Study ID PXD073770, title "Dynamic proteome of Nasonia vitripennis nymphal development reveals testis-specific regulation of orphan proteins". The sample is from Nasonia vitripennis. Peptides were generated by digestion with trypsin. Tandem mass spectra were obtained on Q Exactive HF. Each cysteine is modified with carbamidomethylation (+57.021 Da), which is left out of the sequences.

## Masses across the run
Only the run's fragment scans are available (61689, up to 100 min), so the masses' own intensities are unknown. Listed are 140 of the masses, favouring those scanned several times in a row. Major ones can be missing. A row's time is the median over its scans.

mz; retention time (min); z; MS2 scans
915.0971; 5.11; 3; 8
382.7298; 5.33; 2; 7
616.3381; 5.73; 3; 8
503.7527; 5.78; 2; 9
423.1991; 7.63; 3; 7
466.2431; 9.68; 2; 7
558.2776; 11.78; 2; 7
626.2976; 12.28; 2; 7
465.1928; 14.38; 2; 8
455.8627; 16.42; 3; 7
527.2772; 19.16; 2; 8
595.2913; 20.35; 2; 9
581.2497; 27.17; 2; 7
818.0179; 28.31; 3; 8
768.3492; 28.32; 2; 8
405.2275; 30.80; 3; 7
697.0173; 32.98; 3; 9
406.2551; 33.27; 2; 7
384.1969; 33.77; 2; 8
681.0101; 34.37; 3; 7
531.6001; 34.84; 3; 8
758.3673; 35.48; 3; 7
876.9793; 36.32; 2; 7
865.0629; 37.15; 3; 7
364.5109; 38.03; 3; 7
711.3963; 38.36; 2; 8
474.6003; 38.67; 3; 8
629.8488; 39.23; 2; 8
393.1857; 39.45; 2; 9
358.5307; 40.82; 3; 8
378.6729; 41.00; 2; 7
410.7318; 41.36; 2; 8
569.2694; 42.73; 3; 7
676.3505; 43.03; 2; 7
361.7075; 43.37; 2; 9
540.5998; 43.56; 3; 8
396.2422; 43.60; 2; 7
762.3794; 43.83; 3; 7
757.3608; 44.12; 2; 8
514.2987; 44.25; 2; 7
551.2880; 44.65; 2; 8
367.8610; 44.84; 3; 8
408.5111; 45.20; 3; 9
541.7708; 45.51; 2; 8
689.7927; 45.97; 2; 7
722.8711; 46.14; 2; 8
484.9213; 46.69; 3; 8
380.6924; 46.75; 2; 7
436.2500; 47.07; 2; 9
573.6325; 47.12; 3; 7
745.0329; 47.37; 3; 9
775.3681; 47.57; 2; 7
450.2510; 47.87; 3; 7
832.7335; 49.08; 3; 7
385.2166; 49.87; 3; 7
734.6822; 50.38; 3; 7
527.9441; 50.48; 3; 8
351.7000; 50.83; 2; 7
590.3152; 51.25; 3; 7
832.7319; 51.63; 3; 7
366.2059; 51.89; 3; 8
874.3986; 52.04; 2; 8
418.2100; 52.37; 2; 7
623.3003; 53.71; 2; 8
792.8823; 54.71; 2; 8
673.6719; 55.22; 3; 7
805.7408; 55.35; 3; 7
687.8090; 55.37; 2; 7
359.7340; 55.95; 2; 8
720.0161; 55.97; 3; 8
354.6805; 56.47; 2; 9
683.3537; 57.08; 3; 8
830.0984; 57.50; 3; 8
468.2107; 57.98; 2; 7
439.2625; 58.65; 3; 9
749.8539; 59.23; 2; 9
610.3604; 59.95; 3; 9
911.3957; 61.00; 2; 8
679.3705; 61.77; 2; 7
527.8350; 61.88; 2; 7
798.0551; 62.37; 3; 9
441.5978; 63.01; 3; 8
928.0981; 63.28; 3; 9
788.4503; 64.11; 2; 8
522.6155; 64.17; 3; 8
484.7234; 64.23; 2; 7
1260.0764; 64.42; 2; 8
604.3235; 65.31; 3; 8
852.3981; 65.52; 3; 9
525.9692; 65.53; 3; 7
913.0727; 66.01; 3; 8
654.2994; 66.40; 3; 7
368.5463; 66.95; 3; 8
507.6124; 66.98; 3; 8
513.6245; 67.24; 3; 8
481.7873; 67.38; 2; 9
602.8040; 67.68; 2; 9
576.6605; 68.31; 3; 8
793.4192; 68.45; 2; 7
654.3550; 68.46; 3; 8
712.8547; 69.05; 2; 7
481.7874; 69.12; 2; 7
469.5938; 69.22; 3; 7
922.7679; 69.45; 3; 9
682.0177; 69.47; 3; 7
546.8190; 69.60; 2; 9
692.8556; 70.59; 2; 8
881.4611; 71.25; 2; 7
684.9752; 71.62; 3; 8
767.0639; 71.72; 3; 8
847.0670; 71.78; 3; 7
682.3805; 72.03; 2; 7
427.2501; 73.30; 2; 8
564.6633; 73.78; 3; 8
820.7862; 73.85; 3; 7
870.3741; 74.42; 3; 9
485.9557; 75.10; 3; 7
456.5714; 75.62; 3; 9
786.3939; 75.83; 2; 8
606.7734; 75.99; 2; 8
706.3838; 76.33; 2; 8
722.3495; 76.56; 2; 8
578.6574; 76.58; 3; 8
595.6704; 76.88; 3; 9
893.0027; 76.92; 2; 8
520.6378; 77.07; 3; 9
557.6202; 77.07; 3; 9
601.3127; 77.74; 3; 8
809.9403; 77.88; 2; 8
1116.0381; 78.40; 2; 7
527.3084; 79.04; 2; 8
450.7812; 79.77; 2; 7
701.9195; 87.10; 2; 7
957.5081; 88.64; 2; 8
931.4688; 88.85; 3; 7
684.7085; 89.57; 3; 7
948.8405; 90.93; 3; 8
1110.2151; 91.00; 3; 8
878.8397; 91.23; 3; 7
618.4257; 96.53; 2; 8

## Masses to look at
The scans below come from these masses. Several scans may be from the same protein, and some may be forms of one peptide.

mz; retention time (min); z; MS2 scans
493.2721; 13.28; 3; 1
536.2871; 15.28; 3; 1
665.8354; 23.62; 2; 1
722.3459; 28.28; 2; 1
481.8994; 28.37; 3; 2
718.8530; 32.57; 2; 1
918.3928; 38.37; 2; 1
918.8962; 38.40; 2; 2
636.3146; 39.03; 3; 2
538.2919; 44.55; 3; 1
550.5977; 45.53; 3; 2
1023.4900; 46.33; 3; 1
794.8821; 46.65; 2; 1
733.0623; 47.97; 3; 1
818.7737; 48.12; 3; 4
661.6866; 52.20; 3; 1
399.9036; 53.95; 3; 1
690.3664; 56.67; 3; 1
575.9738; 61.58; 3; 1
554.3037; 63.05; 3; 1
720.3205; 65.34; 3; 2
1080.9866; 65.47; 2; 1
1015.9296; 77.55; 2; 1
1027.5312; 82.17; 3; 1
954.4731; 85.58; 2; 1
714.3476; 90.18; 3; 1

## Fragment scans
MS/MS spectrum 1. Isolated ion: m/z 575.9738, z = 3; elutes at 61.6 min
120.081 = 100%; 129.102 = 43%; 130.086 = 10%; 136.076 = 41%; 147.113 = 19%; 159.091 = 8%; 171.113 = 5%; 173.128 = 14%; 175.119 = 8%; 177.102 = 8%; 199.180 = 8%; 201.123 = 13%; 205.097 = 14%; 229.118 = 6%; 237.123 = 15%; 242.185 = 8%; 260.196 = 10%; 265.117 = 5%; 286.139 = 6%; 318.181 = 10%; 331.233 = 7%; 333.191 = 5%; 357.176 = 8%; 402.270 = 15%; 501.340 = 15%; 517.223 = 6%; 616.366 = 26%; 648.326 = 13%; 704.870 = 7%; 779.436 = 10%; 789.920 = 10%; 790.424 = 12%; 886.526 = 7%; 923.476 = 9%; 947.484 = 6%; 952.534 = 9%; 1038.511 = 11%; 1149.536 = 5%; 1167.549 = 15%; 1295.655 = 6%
Identified fragments:
147.113 → y1+
260.196 → y2+
331.233 → y3+
402.270 → y4+
501.340 → y5+
616.366 → y6+
779.436 → y7+
923.476 → y9+
1038.511 → y10+
1167.549 → y11+
1295.655 → y12+
648.326 → y12++
704.870 → y13++
789.920 → y15++
205.097 → b2+
318.181 → b3+
947.484 → b9+
129.102 → y1-H2O+
130.086 → y1-NH3+
242.185 → y2-H2O+
1149.536 → y11-H2O+
177.102 → a2+
171.113 → int. GI
286.139 → int. DVA
357.176 → int. DVAA
120.081 → F immonium
136.076 → Y immonium
790.424 → y15++ iso1
Best hit: FGIIKEDGSYDVAAIK (99%)
Protein: Putative odorant binding protein 28 (OBP28, G8B1N3)

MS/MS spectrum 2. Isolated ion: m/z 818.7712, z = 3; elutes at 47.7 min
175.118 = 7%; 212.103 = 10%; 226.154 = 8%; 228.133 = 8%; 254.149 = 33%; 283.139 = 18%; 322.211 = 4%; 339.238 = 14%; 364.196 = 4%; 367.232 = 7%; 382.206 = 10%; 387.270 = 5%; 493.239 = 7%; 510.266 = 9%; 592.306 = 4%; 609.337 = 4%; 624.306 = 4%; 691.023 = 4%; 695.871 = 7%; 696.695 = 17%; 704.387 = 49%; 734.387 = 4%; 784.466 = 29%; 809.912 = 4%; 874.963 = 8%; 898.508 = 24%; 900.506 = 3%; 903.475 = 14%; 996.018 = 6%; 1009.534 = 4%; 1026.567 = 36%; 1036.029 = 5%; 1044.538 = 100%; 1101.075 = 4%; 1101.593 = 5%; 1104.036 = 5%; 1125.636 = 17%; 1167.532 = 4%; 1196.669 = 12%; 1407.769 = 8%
Identified fragments:
175.118 → y1+
874.963 → y16++
903.475 → y17++
996.018 → y19++
1044.538 → y20++
1101.075 → y21++
734.387 → y21+++
254.149 → b3+
367.232 → b4+
1036.029 → y20-NH3++
226.154 → a3+
339.238 → a4+
212.103 → int. GPG
283.139 → int. PGQ
382.206 → int. PGIN
Best hit: GPVIPGQGPGINRPPTGPAPQQYR (90%)
Protein: SS18 N-terminal domain-containing protein (A0A7M7PY71)
Likely co-fragmented peptide: LNPNAVQNPNSVIVR [z=2] - b2+ 228.133, y3+ 387.270, b5+ 510.266, b6+ 609.337, y7+ 784.466, y8+ 898.508, y9+ 1026.567, y10+ 1125.636, y11+ 1196.669, y13+ 1407.769

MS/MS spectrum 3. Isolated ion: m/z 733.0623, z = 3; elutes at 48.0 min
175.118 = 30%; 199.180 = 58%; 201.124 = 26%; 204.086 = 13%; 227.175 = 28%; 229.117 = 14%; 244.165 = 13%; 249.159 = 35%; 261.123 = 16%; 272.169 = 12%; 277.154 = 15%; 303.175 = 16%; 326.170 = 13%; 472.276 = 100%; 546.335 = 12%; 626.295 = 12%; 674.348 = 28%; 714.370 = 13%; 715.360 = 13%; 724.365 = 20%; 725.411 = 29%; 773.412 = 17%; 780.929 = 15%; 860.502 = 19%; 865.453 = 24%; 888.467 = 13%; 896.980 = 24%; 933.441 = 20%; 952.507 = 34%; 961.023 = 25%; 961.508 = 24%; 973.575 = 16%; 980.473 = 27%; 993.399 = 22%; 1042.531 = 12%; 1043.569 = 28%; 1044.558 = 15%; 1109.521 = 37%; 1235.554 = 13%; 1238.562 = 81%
Identified fragments:
546.335 → y5+
860.502 → y8+
973.575 → y9+
725.411 → y13++
896.980 → y16++
961.023 → y17++
1042.531 → y18++
277.154 → b2+
780.929 → y14-NH3++
888.467 → y16-NH3++
952.507 → y17-NH3++
249.159 → a2+
Best hit: IYQNTQPEHIITNVVSGRK (90%)
Protein: glucose-6-phosphate 1-epimerase (A0A7M7G1L2)

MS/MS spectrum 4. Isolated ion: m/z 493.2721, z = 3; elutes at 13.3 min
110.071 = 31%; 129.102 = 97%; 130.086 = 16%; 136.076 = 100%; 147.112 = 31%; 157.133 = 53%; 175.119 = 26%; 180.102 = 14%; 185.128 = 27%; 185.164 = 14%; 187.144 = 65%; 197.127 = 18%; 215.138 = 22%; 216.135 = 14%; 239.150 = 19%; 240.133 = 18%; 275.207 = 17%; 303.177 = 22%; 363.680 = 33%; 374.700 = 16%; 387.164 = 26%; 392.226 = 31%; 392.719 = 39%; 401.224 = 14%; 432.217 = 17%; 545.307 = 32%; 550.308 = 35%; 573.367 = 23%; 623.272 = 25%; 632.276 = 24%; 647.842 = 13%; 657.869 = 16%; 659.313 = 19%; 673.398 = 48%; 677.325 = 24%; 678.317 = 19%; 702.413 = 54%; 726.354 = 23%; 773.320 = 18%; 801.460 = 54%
Identified fragments:
147.112 → y1+
275.207 → y2+
573.367 → y5+
702.413 → y6+
550.308 → y10++
657.869 → y12++
677.325 → b6+
129.102 → y1-H2O+
130.086 → y1-NH3+
659.313 → b6-H2O+
136.076 → Y immonium
Best hit: YSKPNSVEAVQKK (99%)
Protein: Putative odorant binding protein 28 (OBP28, G8B1N3)

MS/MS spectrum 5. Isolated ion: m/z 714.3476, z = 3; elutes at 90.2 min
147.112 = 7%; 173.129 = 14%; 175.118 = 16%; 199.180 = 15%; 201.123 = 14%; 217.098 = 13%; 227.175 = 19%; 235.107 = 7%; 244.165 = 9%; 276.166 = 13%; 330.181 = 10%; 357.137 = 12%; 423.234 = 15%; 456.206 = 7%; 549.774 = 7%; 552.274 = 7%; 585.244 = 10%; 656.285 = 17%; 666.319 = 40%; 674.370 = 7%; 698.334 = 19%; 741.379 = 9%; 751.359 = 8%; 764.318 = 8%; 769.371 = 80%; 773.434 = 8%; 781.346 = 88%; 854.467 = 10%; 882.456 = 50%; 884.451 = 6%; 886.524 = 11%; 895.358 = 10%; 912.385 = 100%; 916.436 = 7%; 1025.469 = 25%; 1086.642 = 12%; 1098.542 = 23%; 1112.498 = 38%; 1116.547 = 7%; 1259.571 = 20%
Identified fragments:
175.118 → y1+
276.166 → y2+
423.234 → y3+
552.274 → y4+
666.319 → y5+
781.346 → y6+
912.385 → y7+
1025.469 → y8+
1112.498 → y9+
1259.571 → y10+
698.334 → b7+
769.371 → b8+
882.456 → b9+
1116.547 → b11+
764.318 → y6-NH3+
895.358 → y7-NH3+
751.359 → b8-H2O+
1098.542 → b11-H2O+
741.379 → a8+
173.129 → int. SL-CO
201.123 → int. SL
217.098 → int. FS-H2O
235.107 → int. FS
357.137 → int. PSGD
456.206 → int. PSGDV
Best hit: LPSGDVEAIFSLMDNEFTR (99%)
Protein: glucose-6-phosphate 1-epimerase (A0A7M7G1L2)

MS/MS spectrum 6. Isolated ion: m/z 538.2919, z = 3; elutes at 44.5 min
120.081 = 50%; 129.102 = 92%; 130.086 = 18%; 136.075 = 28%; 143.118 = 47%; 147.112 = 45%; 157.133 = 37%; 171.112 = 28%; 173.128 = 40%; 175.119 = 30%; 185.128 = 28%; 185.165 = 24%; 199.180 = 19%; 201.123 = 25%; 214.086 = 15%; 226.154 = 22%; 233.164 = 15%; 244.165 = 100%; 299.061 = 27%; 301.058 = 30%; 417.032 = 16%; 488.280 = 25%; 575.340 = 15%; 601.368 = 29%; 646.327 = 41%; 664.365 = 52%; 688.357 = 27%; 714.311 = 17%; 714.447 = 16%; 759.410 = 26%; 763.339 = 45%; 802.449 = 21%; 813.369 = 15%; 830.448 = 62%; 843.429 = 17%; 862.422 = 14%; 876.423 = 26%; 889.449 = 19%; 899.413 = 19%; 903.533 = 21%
Identified fragments:
175.119 → y1+
488.280 → y4+
601.368 → y5+
714.447 → y6+
899.413 → b7+
Best hit: LREENQELLLEAR (70%)
Protein: HOOK N-terminal domain-containing protein (A0A7M7QET3), if the peptide is right

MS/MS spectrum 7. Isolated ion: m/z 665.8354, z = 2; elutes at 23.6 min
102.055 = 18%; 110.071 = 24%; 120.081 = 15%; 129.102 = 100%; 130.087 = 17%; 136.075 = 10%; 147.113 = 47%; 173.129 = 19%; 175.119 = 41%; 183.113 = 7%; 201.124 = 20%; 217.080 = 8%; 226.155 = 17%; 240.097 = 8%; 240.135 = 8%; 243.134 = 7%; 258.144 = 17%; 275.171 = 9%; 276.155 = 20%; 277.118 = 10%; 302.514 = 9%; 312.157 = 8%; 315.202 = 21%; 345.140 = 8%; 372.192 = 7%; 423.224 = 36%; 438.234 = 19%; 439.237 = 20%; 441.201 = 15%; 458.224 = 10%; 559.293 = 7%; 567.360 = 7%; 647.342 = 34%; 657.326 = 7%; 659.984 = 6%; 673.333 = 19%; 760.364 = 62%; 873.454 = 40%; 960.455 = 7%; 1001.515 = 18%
Identified fragments:
175.119 → y1+
559.293 → y5+
673.333 → y6+
760.364 → y7+
873.454 → y8+
1001.515 → y9+
201.124 → b2+
458.224 → b4+
183.113 → b2-H2O+
312.157 → b3-H2O+
441.201 → b4-NH3+
173.129 → a2+
657.326 → p-NH3++
345.140 → int. SEQ
102.055 → E immonium
Best hit: LSEQLSNNAQAR (90%)
Protein: HOOK N-terminal domain-containing protein (A0A7M7QET3)

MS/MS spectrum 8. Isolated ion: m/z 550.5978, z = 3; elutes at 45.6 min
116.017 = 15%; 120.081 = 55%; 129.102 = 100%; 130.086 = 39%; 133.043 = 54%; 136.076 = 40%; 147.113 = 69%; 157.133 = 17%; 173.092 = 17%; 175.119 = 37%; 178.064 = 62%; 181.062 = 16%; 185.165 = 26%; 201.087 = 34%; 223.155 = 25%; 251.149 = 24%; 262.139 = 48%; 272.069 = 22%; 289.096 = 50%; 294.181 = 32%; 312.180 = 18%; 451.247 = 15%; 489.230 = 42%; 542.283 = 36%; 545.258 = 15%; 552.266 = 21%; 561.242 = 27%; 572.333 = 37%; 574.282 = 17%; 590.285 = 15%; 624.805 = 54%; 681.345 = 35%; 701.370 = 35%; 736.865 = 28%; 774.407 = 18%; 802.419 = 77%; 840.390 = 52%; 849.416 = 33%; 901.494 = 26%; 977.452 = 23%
Identified fragments:
147.113 → y1+
262.139 → y2+
840.390 → y7+
977.452 → y8+
489.230 → y8++
574.282 → y10++
624.805 → y11++
681.345 → y12++
289.096 → b2+
129.102 → y1-H2O+
130.086 → y1-NH3+
736.865 → y13-NH3++
272.069 → b2-NH3+
133.043 → a1+
223.155 → int. LH-CO
251.149 → int. LH
120.081 → F immonium
Best hit: CQITGLHGCTFIDK (99%)
Protein: glucose-6-phosphate 1-epimerase (A0A7M7G1L2)
Likely co-fragmented peptide: EAVTEFLHR [z=2] - y1+ 175.119, b2+ 201.087, y2+ 312.180, y4+ 572.333, y5+ 701.370, y6+ 802.419, y7+ 901.494

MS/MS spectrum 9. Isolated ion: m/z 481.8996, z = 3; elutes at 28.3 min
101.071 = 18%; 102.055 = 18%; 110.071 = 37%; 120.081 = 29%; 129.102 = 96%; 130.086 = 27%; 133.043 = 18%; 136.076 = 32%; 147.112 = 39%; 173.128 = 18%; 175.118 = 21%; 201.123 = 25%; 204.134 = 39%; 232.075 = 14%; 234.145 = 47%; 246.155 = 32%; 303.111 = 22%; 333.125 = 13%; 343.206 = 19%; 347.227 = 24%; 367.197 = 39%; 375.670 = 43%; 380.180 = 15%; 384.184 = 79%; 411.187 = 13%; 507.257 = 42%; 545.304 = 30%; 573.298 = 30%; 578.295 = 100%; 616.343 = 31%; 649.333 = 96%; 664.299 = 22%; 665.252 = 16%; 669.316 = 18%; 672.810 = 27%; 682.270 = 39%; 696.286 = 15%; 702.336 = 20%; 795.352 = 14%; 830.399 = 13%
Identified fragments:
147.112 → y1+
234.145 → y2+
347.227 → y3+
507.257 → y4+
578.295 → y5+
649.333 → y6+
672.810 → y12++
682.270 → b6+
795.352 → b7+
130.086 → y1-NH3+
664.299 → y12-NH3++
665.252 → b6-NH3+
333.125 → b6-NH3++
129.102 → a2+
173.128 → int. LS-CO
201.123 → int. LS
232.075 → int. AC
303.111 → int. AAC
110.071 → H immonium
133.043 → C(cam) immonium
Best hit: VGNHCNLAACLSK (99%)
Protein: Putative odorant binding protein 28 (OBP28, G8B1N3)
Likely co-fragmented peptide: RLSSEEQAALDAR [z=3] - y1+ 175.118, y2+ 246.155, y5+ 545.304, b5+ 573.298, y6+ 616.343, b6+ 702.336, b7+ 830.399

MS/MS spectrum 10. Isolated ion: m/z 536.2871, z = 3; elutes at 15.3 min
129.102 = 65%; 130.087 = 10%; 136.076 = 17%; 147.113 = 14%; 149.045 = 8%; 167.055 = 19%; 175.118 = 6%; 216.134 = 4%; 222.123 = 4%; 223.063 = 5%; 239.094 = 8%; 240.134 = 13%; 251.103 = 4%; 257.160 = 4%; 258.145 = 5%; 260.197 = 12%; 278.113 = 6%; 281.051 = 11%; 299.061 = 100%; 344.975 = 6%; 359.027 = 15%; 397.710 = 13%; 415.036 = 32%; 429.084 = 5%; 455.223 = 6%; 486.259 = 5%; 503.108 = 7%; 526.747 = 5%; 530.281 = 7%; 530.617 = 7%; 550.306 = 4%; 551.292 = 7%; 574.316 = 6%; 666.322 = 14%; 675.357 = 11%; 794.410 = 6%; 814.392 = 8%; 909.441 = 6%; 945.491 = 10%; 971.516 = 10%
Identified fragments:
147.113 → y1+
574.316 → y5+
971.516 → y9+
486.259 → y9++
550.306 → y10++
675.357 → y12++
258.145 → b2+
129.102 → y1-H2O+
130.087 → y1-NH3+
257.160 → y2-H2O+
240.134 → b2-H2O+
530.281 → p-H2O+++
530.617 → p-NH3+++
136.076 → Y immonium
Best hit: EKYSKPNSVEAVQK (90%)
Protein: Putative odorant binding protein 28 (OBP28, G8B1N3)

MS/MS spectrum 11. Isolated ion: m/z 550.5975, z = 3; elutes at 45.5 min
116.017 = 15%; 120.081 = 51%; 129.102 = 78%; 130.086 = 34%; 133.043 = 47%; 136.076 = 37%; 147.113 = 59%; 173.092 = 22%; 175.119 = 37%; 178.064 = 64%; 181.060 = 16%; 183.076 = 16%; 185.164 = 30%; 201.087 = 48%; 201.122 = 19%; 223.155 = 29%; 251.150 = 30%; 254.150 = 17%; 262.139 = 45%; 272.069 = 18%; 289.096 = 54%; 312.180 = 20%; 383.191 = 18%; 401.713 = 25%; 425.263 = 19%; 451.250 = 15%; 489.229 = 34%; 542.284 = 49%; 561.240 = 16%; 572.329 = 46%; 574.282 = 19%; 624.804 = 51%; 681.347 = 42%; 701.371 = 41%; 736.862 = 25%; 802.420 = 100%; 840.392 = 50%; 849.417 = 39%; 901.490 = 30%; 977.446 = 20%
Same precursor as scan 8 and at about the same time. Shared peaks include that scan's y1+, y2+, y7+, y8+, y8++, y10++, y11++ and y12++.
Identified fragments:
147.113 → y1+
262.139 → y2+
840.392 → y7+
977.446 → y8+
489.229 → y8++
574.282 → y10++
624.804 → y11++
681.347 → y12++
289.096 → b2+
129.102 → y1-H2O+
130.086 → y1-NH3+
736.862 → y13-NH3++
272.069 → b2-NH3+
133.043 → a1+
223.155 → int. LH-CO
251.150 → int. LH
120.081 → F immonium
Best hit: CQITGLHGCTFIDK (99%)
Protein: glucose-6-phosphate 1-epimerase (A0A7M7G1L2)
Likely co-fragmented peptide: EAVTEFLHR [z=2] - y1+ 175.119, b2+ 201.087, y2+ 312.180, y3+ 425.263, y4+ 572.329, y5+ 701.371, y6+ 802.420, y7+ 901.490

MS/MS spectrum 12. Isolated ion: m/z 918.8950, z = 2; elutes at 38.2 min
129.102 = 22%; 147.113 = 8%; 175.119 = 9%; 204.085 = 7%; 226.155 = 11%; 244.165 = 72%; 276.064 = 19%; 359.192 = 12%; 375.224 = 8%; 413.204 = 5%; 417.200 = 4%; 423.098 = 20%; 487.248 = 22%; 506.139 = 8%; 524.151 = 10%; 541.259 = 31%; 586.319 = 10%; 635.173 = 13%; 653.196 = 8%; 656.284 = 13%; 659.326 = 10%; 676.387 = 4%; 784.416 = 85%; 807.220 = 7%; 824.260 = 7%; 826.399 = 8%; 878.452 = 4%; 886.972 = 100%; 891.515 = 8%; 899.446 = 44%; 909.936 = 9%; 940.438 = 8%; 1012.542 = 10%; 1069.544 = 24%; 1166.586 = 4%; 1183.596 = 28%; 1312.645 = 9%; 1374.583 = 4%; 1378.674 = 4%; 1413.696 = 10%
Identified fragments:
147.113 → y1+
244.165 → y2+
359.192 → y3+
487.248 → y4+
586.319 → y5+
784.416 → y7+
899.446 → y8+
1012.542 → y9+
1069.544 → y10+
1183.596 → y11+
1312.645 → y12+
1413.696 → y13+
276.064 → b2+
423.098 → b3+
524.151 → b4+
653.196 → b5+
824.260 → b7+
129.102 → y1-H2O+
226.155 → y2-H2O+
1166.586 → y11-NH3+
506.139 → b4-H2O+
635.173 → b5-H2O+
807.220 → b7-NH3+
413.204 → int. DPTV
541.259 → int. PTVQD
Best hit: DCM(+15.99)TENGIDPTVQDPK as its M+1 isotope (99%)
Protein: Putative odorant binding protein 28 (OBP28, G8B1N3)

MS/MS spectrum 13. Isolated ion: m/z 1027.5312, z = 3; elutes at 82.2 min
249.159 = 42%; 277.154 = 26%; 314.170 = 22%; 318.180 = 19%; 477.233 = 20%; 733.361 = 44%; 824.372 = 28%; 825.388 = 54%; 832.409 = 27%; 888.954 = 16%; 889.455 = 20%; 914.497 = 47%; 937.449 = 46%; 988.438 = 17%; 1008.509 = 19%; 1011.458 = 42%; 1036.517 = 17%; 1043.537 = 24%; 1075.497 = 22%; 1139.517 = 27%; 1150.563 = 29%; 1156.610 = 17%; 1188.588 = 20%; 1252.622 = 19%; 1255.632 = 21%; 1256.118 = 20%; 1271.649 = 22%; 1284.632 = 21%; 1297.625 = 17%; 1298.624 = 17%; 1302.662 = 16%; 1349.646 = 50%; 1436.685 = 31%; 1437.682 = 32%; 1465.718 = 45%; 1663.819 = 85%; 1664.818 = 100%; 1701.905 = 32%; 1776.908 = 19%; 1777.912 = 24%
Identified fragments: none
Best hit: not identified
Some peaks fit a peptide that may have been co-isolated: GKPEGM(+15.99)PFQM(+15.99)FIFVSPIQGEPMAYTSR [z=3] - y7+ 825.388, y9+ 1011.458, y10+ 1139.517, y12+ 1349.646, y13+ 1436.685

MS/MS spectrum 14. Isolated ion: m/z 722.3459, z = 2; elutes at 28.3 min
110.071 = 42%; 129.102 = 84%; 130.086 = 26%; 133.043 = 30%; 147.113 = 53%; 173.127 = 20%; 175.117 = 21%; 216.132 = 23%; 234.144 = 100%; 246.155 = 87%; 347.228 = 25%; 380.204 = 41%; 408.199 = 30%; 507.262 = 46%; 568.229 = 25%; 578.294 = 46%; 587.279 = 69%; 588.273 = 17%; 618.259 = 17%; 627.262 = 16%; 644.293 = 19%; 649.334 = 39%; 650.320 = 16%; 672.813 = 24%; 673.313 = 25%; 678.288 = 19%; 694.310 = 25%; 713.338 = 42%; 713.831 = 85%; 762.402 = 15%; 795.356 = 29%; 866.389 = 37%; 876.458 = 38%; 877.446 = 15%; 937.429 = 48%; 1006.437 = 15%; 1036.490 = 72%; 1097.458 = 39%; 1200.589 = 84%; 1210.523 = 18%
The same neutral mass as scan 9, at another charge and at about the same time. Shared peaks include scan 9's b7+, y1+, y2+, y3+, y4+, y5+, y6+ and y12++.
Identified fragments:
147.113 → y1+
234.144 → y2+
347.228 → y3+
507.262 → y4+
578.294 → y5+
649.334 → y6+
876.458 → y8+
1036.490 → y9+
587.279 → y10++
672.813 → y12++
408.199 → b4+
568.229 → b5+
795.356 → b7+
866.389 → b8+
937.429 → b9+
1097.458 → b10+
130.086 → y1-NH3+
216.132 → y2-H2O+
129.102 → a2+
380.204 → a4+
713.338 → p-H2O++
713.831 → p-NH3++
110.071 → H immonium
133.043 → C(cam) immonium
673.313 → y12++ iso1
Best hit: VGNHCNLAACLSK (99%)
Protein: Putative odorant binding protein 28 (OBP28, G8B1N3)

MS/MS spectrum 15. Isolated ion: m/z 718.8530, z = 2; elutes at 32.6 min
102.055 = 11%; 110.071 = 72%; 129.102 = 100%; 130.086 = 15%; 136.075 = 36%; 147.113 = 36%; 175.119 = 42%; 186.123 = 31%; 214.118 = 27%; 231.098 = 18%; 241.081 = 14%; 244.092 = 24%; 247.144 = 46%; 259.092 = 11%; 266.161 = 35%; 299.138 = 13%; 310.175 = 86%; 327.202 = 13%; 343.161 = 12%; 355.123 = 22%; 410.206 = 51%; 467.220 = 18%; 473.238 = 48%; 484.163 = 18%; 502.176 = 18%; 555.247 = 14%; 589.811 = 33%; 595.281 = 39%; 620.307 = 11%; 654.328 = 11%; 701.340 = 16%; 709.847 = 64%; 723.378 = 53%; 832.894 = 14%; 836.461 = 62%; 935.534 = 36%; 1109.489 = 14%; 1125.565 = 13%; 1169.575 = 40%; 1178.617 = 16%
Identified fragments:
175.119 → y1+
467.220 → y3+
595.281 → y4+
723.378 → y5+
836.461 → y6+
935.534 → y7+
1178.617 → y9+
589.811 → y9++
654.328 → y10++
259.092 → b2+
502.176 → b4+
241.081 → b2-H2O+
355.123 → b3-H2O+
484.163 → b4-H2O+
102.055 → a1+
231.098 → a2+
709.847 → p-H2O++
244.092 → int. EN
343.161 → int. NEV
136.075 → Y immonium
Best hit: EENEVLKQYER (99%)
Protein: Putative odorant binding protein 28 (OBP28, G8B1N3)

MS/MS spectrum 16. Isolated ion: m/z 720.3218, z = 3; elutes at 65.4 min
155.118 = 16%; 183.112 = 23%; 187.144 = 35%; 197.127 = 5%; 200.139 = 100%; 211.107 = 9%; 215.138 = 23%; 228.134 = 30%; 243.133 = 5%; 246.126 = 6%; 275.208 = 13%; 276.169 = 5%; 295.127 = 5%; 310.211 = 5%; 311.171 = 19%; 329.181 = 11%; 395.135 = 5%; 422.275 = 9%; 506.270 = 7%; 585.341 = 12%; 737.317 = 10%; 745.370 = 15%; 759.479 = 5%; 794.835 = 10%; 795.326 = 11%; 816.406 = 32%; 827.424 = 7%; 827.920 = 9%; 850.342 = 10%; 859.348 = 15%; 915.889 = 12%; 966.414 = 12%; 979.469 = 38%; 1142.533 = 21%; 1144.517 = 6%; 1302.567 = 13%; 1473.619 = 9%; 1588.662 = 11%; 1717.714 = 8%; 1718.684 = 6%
Identified fragments:
275.208 → y2+
422.275 → y3+
585.341 → y4+
745.370 → y5+
816.406 → y6+
979.469 → y7+
1142.533 → y8+
1302.567 → y9+
1473.619 → y11+
737.317 → y11++
1588.662 → y12+
794.835 → y12++
1717.714 → y13+
859.348 → y13++
915.889 → y14++
966.414 → y15++
228.134 → b2+
329.181 → b3+
850.342 → y13-H2O++
211.107 → b2-NH3+
311.171 → b3-H2O+
200.139 → a2+
187.144 → int. LT-CO
197.127 → int. LT-H2O
215.138 → int. LT
243.133 → int. LE
276.169 → int. FK
395.135 → int. YAC
Best hit: NLTLEDGNCYYACYFKK (99%)
Protein: Putative odorant binding protein 28 (OBP28, G8B1N3)

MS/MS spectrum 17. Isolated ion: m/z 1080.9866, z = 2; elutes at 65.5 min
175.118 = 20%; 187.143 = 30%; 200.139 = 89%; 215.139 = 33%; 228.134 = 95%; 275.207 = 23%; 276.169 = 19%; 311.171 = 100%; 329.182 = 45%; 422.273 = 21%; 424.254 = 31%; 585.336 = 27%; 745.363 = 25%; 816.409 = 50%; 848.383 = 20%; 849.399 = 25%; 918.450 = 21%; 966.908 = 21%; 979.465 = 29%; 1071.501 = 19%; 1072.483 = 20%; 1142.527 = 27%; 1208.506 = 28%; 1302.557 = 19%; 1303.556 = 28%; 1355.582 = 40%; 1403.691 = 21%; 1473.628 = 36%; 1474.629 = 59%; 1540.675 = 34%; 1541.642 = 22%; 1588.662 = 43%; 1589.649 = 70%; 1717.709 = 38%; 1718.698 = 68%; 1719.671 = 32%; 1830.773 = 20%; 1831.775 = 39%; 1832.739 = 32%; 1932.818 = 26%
Identified fragments:
275.207 → y2+
422.273 → y3+
585.336 → y4+
745.363 → y5+
816.409 → y6+
979.465 → y7+
1142.527 → y8+
1302.557 → y9+
1473.628 → y11+
1588.662 → y12+
1717.709 → y13+
1830.773 → y14+
228.134 → b2+
329.182 → b3+
311.171 → b3-H2O+
424.254 → b4-H2O+
1719.671 → b14-H2O+
200.139 → a2+
187.143 → int. LT-CO
215.139 → int. LT
276.169 → int. FK
1303.556 → y9+ iso1
1474.629 → y11+ iso1
1718.698 → y13+ iso1
1831.775 → y14+ iso1
Best hit: NLTLEDGNCYYACYFKK as its M+2 isotope (90%); else NLTLEDGN(+0.98)CYYACYFKK as its M+1 isotope (10%)
The 1 Da shift has two readings: isotope or deamidation.
Protein: Putative odorant binding protein 28 (OBP28, G8B1N3)

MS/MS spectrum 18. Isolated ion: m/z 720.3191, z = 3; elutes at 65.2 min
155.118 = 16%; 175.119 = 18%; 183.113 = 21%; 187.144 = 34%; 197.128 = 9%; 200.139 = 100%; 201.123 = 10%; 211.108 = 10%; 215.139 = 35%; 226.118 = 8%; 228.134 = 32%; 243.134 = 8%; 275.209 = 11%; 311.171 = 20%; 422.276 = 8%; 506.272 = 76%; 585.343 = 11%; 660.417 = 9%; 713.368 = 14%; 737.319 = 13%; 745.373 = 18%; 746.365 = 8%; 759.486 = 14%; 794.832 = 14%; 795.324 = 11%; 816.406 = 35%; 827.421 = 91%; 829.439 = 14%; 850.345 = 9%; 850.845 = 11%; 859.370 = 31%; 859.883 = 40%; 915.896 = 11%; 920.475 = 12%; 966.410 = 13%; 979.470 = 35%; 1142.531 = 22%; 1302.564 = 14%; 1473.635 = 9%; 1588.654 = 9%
Same precursor as scan 16 and at about the same time. The peaks in common include that scan's y8+, y9+, y11+, y11++, y12+, y12++, y14++ and y15++.
Identified fragments:
275.209 → y2+
422.276 → y3+
585.343 → y4+
745.373 → y5+
816.406 → y6+
979.470 → y7+
1142.531 → y8+
1302.564 → y9+
1473.635 → y11+
737.319 → y11++
1588.654 → y12+
794.832 → y12++
915.896 → y14++
966.410 → y15++
228.134 → b2+
850.345 → y13-H2O++
850.845 → y13-NH3++
211.108 → b2-NH3+
311.171 → b3-H2O+
200.139 → a2+
187.144 → int. LT-CO
197.128 → int. LT-H2O
215.139 → int. LT
243.134 → int. LE
Best hit: NLTLEDGNCYYACYFKK (90%)
Protein: Putative odorant binding protein 28 (OBP28, G8B1N3)

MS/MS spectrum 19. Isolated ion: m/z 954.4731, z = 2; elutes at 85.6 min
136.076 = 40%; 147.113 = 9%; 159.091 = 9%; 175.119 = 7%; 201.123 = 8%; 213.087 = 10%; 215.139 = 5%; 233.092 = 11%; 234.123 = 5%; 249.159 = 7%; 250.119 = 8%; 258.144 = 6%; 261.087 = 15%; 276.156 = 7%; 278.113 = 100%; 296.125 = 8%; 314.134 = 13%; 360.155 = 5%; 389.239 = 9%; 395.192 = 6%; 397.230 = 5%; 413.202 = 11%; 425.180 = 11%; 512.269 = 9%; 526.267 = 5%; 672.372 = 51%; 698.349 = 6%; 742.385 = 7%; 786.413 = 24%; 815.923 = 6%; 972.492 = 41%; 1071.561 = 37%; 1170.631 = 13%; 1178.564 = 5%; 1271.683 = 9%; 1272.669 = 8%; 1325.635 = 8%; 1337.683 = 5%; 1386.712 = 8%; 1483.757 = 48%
Identified fragments:
147.113 → y1+
276.156 → y2+
389.239 → y3+
672.372 → y5+
786.413 → y6+
972.492 → y7+
1071.561 → y8+
1170.631 → y9+
1271.683 → y10+
1386.712 → y11+
1483.757 → y12+
742.385 → y12++
815.923 → y13++
278.113 → b2+
425.180 → b3+
258.144 → y2-H2O+
261.087 → b2-NH3+
250.119 → a2+
201.123 → int. TV
213.087 → int. PD
296.125 → int. PDT-H2O
314.134 → int. PDT
360.155 → int. FPD
413.202 → int. PDTV
512.269 → int. PDTVV
526.267 → int. PWLE
698.349 → int. PDTVVW
136.076 → Y immonium
159.091 → W immonium
Best hit: YNFPDTVVWNPWLEK (99%)
Protein: glucose-6-phosphate 1-epimerase (A0A7M7G1L2)

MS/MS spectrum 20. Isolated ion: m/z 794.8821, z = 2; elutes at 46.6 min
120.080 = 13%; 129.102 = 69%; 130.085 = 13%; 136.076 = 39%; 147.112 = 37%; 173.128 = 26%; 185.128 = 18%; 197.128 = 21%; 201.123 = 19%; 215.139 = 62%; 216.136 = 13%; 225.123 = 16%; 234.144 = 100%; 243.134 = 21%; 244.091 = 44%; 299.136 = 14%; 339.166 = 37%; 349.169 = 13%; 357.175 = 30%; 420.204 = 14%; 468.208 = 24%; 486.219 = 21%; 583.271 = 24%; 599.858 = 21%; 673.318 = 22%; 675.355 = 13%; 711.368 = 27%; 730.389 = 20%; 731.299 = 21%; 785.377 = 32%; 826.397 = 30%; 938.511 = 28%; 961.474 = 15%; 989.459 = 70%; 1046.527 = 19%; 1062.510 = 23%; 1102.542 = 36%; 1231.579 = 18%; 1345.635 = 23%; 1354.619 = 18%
Identified fragments:
147.112 → y1+
234.144 → y2+
349.169 → y3+
420.204 → y4+
583.271 → y5+
711.368 → y6+
826.397 → y7+
989.459 → y8+
1102.542 → y9+
1231.579 → y10+
1345.635 → y11+
673.318 → y11++
243.134 → b2+
357.175 → b3+
486.219 → b4+
1354.619 → b11+
129.102 → y1-H2O+
130.085 → y1-NH3+
216.136 → y2-H2O+
225.123 → b2-H2O+
339.166 → b3-H2O+
468.208 → b4-H2O+
215.139 → a2+
785.377 → p-H2O++
244.091 → int. NE
136.076 → Y immonium
Best hit: ELNELYDKYADSK as its M+1 isotope (90%)
Protein: Glutathione peroxidase (100677983, A0A7M7HDW6)

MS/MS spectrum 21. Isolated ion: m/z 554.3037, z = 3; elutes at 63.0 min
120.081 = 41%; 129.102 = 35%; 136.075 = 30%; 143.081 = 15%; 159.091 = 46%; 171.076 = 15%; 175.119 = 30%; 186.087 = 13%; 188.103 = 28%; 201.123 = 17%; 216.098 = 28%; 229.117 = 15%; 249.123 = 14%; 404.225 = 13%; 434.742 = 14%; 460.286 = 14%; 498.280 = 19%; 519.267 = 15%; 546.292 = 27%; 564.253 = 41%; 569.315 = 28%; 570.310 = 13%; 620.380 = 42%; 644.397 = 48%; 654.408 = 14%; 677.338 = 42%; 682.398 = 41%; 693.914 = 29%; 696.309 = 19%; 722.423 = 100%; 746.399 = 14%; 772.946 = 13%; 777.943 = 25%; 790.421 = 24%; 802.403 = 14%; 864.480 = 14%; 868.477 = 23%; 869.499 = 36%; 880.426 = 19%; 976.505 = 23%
Identified fragments:
175.119 → y1+
546.292 → y4+
746.399 → y6+
802.403 → b7+
Best hit: IIHPPEDLSLEEIR (90%)
Protein: BED-type domain-containing protein (A0A7M7G8J3)
Likely co-fragmented peptide: RVNQAIWLLCTGAR [z=3] - y4+ 404.225, b4+ 498.280, y5+ 564.253, b5+ 569.315, y6+ 677.338, b6+ 682.398, y7+ 790.421, b7+ 868.477, y8+ 976.505

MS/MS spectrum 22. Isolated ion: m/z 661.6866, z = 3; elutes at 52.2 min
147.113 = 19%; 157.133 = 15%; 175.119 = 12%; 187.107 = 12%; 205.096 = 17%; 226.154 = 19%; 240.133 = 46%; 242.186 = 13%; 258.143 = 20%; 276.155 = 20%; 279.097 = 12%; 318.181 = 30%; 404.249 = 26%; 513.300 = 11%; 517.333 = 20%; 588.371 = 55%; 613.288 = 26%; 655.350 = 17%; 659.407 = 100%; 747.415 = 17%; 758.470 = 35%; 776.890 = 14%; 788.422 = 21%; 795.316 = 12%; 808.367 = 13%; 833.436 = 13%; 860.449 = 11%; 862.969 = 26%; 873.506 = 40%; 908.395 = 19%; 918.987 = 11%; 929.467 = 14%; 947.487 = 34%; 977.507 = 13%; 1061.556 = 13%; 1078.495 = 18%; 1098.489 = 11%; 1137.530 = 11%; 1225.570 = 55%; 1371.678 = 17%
Compared with scan 1, the neutral mass is about 257.14 Da heavier. Shared peaks include that scan's b2+, b3+, b9+ and y1+. Shifted by that mass: that scan's y2+ to 517.333 (y4+ here), y3+ to 588.371 (y5+ here), y4+ to 659.407 (y6+ here), y5+ to 758.470 (y7+ here), y6+ to 873.506 (y8+ here).
Identified fragments:
147.113 → y1+
276.155 → y2+
404.249 → y3+
517.333 → y4+
588.371 → y5+
659.407 → y6+
758.470 → y7+
873.506 → y8+
776.890 → y14++
833.436 → y15++
205.096 → b2+
318.181 → b3+
860.449 → b8+
947.487 → b9+
1225.570 → b11+
613.288 → b11++
258.143 → y2-H2O+
929.467 → b9-H2O+
242.186 → int. IK
279.097 → int. YD
Best hit: FGIIKEDGSYDVAAIKEK (99%)
Protein: Putative odorant binding protein 28 (OBP28, G8B1N3)

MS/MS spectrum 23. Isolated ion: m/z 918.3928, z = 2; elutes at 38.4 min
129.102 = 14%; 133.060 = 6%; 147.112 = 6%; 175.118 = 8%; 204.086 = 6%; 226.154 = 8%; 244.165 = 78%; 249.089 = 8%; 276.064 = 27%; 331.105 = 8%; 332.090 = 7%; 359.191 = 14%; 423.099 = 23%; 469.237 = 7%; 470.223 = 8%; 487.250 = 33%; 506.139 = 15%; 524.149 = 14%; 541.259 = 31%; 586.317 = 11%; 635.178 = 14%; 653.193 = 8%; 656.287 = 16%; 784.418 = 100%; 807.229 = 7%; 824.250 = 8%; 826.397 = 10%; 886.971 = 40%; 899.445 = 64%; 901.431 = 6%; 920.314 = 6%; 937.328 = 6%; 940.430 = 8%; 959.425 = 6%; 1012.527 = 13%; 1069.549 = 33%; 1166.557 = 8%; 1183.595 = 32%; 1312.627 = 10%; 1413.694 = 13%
Identified fragments:
147.112 → y1+
244.165 → y2+
359.191 → y3+
487.250 → y4+
586.317 → y5+
784.418 → y7+
899.445 → y8+
1012.527 → y9+
1069.549 → y10+
1183.595 → y11+
1312.627 → y12+
1413.694 → y13+
276.064 → b2+
423.099 → b3+
524.149 → b4+
653.193 → b5+
824.250 → b7+
937.328 → b8+
129.102 → y1-H2O+
226.154 → y2-H2O+
469.237 → y4-H2O+
470.223 → y4-NH3+
1166.557 → y11-NH3+
506.139 → b4-H2O+
635.178 → b5-H2O+
807.229 → b7-NH3+
920.314 → b8-NH3+
249.089 → int. M(+15.99)T
541.259 → int. PTVQD
Best hit: DCM(+15.99)TENGIDPTVQDPK (99%)
Protein: Putative odorant binding protein 28 (OBP28, G8B1N3)

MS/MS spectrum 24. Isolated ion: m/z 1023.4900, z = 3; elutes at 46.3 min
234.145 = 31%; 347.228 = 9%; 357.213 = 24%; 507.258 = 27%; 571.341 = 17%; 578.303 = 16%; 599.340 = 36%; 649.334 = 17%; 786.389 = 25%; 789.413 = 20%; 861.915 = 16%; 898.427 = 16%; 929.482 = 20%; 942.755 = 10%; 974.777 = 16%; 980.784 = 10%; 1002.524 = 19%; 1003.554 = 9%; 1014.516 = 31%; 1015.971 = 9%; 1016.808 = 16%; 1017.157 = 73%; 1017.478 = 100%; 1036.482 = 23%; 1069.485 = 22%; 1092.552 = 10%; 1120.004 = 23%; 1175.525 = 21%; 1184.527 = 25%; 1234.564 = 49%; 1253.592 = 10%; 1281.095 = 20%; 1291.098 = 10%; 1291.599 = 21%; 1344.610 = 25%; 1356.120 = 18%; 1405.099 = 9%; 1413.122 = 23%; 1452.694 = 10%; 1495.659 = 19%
Identified fragments:
234.145 → y2+
347.228 → y3+
507.258 → y4+
578.303 → y5+
649.334 → y6+
1036.482 → y9+
1344.610 → y12+
786.389 → y14++
1069.485 → y18++
1120.004 → y19++
1234.564 → y21++
1291.098 → y22++
1413.122 → y24++
357.213 → b3+
599.340 → b5+
929.482 → b8+
1092.552 → b9+
1495.659 → b12+
861.915 → b14++
1015.971 → b17++
1175.525 → y20-NH3++
571.341 → a5+
1016.808 → p-H2O+++
1017.157 → p-NH3+++
1291.599 → y22++ iso1
Best hit: KLDEITQTYCQDKVGNHCNLAACLSK as its M+2 isotope (99%)
Protein: Putative odorant binding protein 28 (OBP28, G8B1N3)

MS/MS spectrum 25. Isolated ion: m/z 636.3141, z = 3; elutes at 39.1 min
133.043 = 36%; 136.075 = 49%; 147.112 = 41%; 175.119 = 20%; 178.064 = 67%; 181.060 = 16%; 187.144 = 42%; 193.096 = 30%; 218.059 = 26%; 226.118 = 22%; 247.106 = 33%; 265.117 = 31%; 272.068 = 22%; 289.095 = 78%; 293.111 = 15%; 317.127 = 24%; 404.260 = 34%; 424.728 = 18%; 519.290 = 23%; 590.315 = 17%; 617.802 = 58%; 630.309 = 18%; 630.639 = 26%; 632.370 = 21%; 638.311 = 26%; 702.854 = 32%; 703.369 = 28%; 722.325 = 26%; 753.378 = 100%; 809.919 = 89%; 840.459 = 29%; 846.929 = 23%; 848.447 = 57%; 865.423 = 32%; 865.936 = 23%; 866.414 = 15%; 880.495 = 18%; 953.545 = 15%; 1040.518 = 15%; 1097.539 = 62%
Relative to scan 8, this peptide measures about 257.15 Da heavier. Recurring here: that scan's b2+. Moved by the same mass, divided by the ion's charge: scan 8's y1+ to 404.260 (y3+ here), y2+ to 519.290 (y4+ here), y7+ to 1097.539 (y9+ here), y8++ to 617.802 (y10++ here), y10++ to 702.854 (y12++ here).
Identified fragments:
175.119 → y1+
404.260 → y3+
519.290 → y4+
632.370 → y5+
880.495 → y7+
1040.518 → y8+
1097.539 → y9+
617.802 → y10++
702.854 → y12++
753.378 → y13++
809.919 → y14++
289.095 → b2+
272.068 → b2-NH3+
133.043 → a1+
630.309 → p-H2O+++
630.639 → p-NH3+++
Best hit: CQITGLHGCTFIDKTR (99%)
Protein: glucose-6-phosphate 1-epimerase (A0A7M7G1L2)
Likely co-fragmented peptide: GCVLHISNLEK [z=2] - y1+ 147.112, b2+ 218.059, b3+ 317.127, y5+ 590.315, y7+ 840.459, y8+ 953.545

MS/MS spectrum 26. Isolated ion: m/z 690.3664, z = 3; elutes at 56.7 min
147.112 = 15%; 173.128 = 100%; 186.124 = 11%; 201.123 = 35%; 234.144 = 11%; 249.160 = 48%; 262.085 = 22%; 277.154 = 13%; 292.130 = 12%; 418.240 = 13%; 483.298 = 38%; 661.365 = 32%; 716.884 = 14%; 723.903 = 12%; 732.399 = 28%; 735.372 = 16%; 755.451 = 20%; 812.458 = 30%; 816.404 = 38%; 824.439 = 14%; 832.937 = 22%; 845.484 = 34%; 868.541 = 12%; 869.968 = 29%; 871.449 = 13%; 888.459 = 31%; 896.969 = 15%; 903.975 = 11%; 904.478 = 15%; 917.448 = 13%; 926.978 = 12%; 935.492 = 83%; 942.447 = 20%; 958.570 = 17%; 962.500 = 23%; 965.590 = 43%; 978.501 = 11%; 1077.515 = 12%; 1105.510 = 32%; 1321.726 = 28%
Relative to scan 3, the neutral mass is about 128.09 Da lighter. The peaks in common include that scan's b2+. Moved by the same mass, divided by the ion's charge: that scan's y5+ to 418.240 (y4+ here), y8+ to 732.399 (y7+ here), y9+ to 845.484 (y8+ here), y13++ to 661.365 (y12++ here), y16++ to 832.937 (y15++ here).
Identified fragments:
418.240 → y4+
732.399 → y7+
845.484 → y8+
958.570 → y9+
1321.726 → y12+
661.365 → y12++
832.937 → y15++
896.969 → y16++
978.501 → y17++
277.154 → b2+
716.884 → y13-NH3++
888.459 → y16-NH3++
249.160 → a2+
Best hit: IYQNTQPEHIITNVVSGR (90%)
Protein: glucose-6-phosphate 1-epimerase (A0A7M7G1L2)

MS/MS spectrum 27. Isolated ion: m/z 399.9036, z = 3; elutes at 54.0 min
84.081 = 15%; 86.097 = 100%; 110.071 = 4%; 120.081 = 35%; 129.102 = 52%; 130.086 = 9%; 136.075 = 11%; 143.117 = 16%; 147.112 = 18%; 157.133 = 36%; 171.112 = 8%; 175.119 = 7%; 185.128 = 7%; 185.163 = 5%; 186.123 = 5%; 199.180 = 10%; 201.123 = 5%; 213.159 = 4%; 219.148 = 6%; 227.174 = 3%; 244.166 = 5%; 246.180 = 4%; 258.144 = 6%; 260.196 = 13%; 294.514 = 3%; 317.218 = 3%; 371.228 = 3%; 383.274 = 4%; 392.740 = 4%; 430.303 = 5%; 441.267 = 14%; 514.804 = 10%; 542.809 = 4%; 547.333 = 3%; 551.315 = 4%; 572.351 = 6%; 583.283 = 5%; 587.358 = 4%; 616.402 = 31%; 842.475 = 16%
Identified fragments:
147.112 → y1+
260.196 → y2+
842.475 → y7+
542.809 → y10++
171.112 → b2+
129.102 → y1-H2O+
130.086 → y1-NH3+
143.117 → a2+
583.283 → int. PAWLD
84.081 → K-NH3 immonium
86.097 → L/I immonium
Best hit: IGGKPAWLDLK (99%)
Protein: MYND-type domain-containing protein (100119943, A0A7M7IST3)

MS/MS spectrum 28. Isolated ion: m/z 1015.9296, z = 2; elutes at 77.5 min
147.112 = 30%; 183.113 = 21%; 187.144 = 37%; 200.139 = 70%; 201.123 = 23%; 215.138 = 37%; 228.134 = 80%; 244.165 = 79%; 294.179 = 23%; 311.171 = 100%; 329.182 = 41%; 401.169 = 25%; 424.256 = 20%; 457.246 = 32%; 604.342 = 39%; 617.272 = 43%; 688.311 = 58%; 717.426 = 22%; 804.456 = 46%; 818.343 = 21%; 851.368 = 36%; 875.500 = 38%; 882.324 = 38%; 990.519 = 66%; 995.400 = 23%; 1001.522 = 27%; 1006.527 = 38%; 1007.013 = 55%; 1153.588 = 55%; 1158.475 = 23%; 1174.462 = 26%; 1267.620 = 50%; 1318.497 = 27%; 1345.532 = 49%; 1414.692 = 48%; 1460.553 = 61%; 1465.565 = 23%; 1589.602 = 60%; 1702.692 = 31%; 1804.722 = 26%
Relative to scan 18, the neutral mass is about 128.09 Da lighter. Shared peaks include that scan's b2+. Shifted by that mass: that scan's y2+ to 147.112 (y1+ here), y3+ to 294.179 (y2+ here), y4+ to 457.246 (y3+ here), y5+ to 617.272 (y4+ here), y6+ to 688.311 (y5+ here).
Identified fragments:
147.112 → y1+
294.179 → y2+
457.246 → y3+
617.272 → y4+
688.311 → y5+
851.368 → y6+
1174.462 → y8+
1345.532 → y10+
1460.553 → y11+
1589.602 → y12+
1702.692 → y13+
228.134 → b2+
329.182 → b3+
311.171 → b3-H2O+
424.256 → b4-H2O+
200.139 → a2+
187.144 → int. LT-CO
215.138 → int. LT
Best hit: NLTLEDGNCYYACYFK (90%)
Protein: Putative odorant binding protein 28 (OBP28, G8B1N3)
Likely co-fragmented peptide: VGGNKQFEM(+15.99)M(+15.99)ADQYFNYDASITASLGR [z=3] - y6+ 604.342, y7+ 717.426, y8+ 804.456, y10+ 990.519, y11+ 1153.588, y12+ 1267.620, y13+ 1414.692

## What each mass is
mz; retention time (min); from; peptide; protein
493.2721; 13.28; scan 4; YSKPNSVEAVQKK; OBP28
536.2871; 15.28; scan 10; EKYSKPNSVEAVQK; OBP28
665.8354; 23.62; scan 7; LSEQLSNNAQAR; HOOK N-terminal domain-containing protein (A0A7M7QET3)
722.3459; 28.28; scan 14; VGNHCNLAACLSK; OBP28
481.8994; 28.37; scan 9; VGNHCNLAACLSK; OBP28
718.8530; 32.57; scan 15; EENEVLKQYER; OBP28
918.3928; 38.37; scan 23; DCM(+15.99)TENGIDPTVQDPK; OBP28
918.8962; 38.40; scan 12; DCM(+15.99)TENGIDPTVQDPK as its M+1 isotope; OBP28
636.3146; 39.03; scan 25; CQITGLHGCTFIDKTR; glucose-6-phosphate 1-epimerase (A0A7M7G1L2)
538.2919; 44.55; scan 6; LREENQELLLEAR (uncertain); HOOK N-terminal domain-containing protein (A0A7M7QET3), if the peptide is right
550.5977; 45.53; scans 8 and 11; CQITGLHGCTFIDK; glucose-6-phosphate 1-epimerase (A0A7M7G1L2)
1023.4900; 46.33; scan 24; KLDEITQTYCQDKVGNHCNLAACLSK as its M+2 isotope; OBP28
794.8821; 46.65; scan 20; ELNELYDKYADSK as its M+1 isotope; Glutathione peroxidase (A0A7M7HDW6)
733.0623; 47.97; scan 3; IYQNTQPEHIITNVVSGRK; glucose-6-phosphate 1-epimerase (A0A7M7G1L2)
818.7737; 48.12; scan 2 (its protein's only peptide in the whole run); GPVIPGQGPGINRPPTGPAPQQYR; SS18 N-terminal domain-containing protein (A0A7M7PY71) (rests on one peptide)
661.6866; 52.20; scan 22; FGIIKEDGSYDVAAIKEK; OBP28
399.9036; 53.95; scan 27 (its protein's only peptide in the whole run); IGGKPAWLDLK; MYND-type domain-containing protein (A0A7M7IST3) (rests on one peptide)
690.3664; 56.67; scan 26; IYQNTQPEHIITNVVSGR; glucose-6-phosphate 1-epimerase (A0A7M7G1L2)
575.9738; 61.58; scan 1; FGIIKEDGSYDVAAIK; OBP28
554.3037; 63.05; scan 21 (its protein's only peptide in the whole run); IIHPPEDLSLEEIR; BED-type domain-containing protein (A0A7M7G8J3) (rests on one peptide)
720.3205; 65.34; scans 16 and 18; NLTLEDGNCYYACYFKK; OBP28
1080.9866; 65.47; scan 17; NLTLEDGNCYYACYFKK as its M+2 isotope; OBP28
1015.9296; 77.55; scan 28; NLTLEDGNCYYACYFK; OBP28
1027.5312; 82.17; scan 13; no label; -
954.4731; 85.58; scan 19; YNFPDTVVWNPWLEK; glucose-6-phosphate 1-epimerase (A0A7M7G1L2)
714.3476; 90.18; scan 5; LPSGDVEAIFSLMDNEFTR; glucose-6-phosphate 1-epimerase (A0A7M7G1L2)

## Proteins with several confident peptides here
- Scans 1, 4, 9, 10, 12, 14, 15, 16, 17, 18, 22, 23, 24 and 28: 10 peptides of Putative odorant binding protein 28 (OBP28, G8B1N3). These scans cover residues 17-116 of its 124 residues.
- Scans 3, 5, 8, 11, 19, 25 and 26: 6 peptides of glucose-6-phosphate 1-epimerase (A0A7M7G1L2). These scans cover residues 121-139, 192-207, 228-246 and 252-266 of its 310 residues.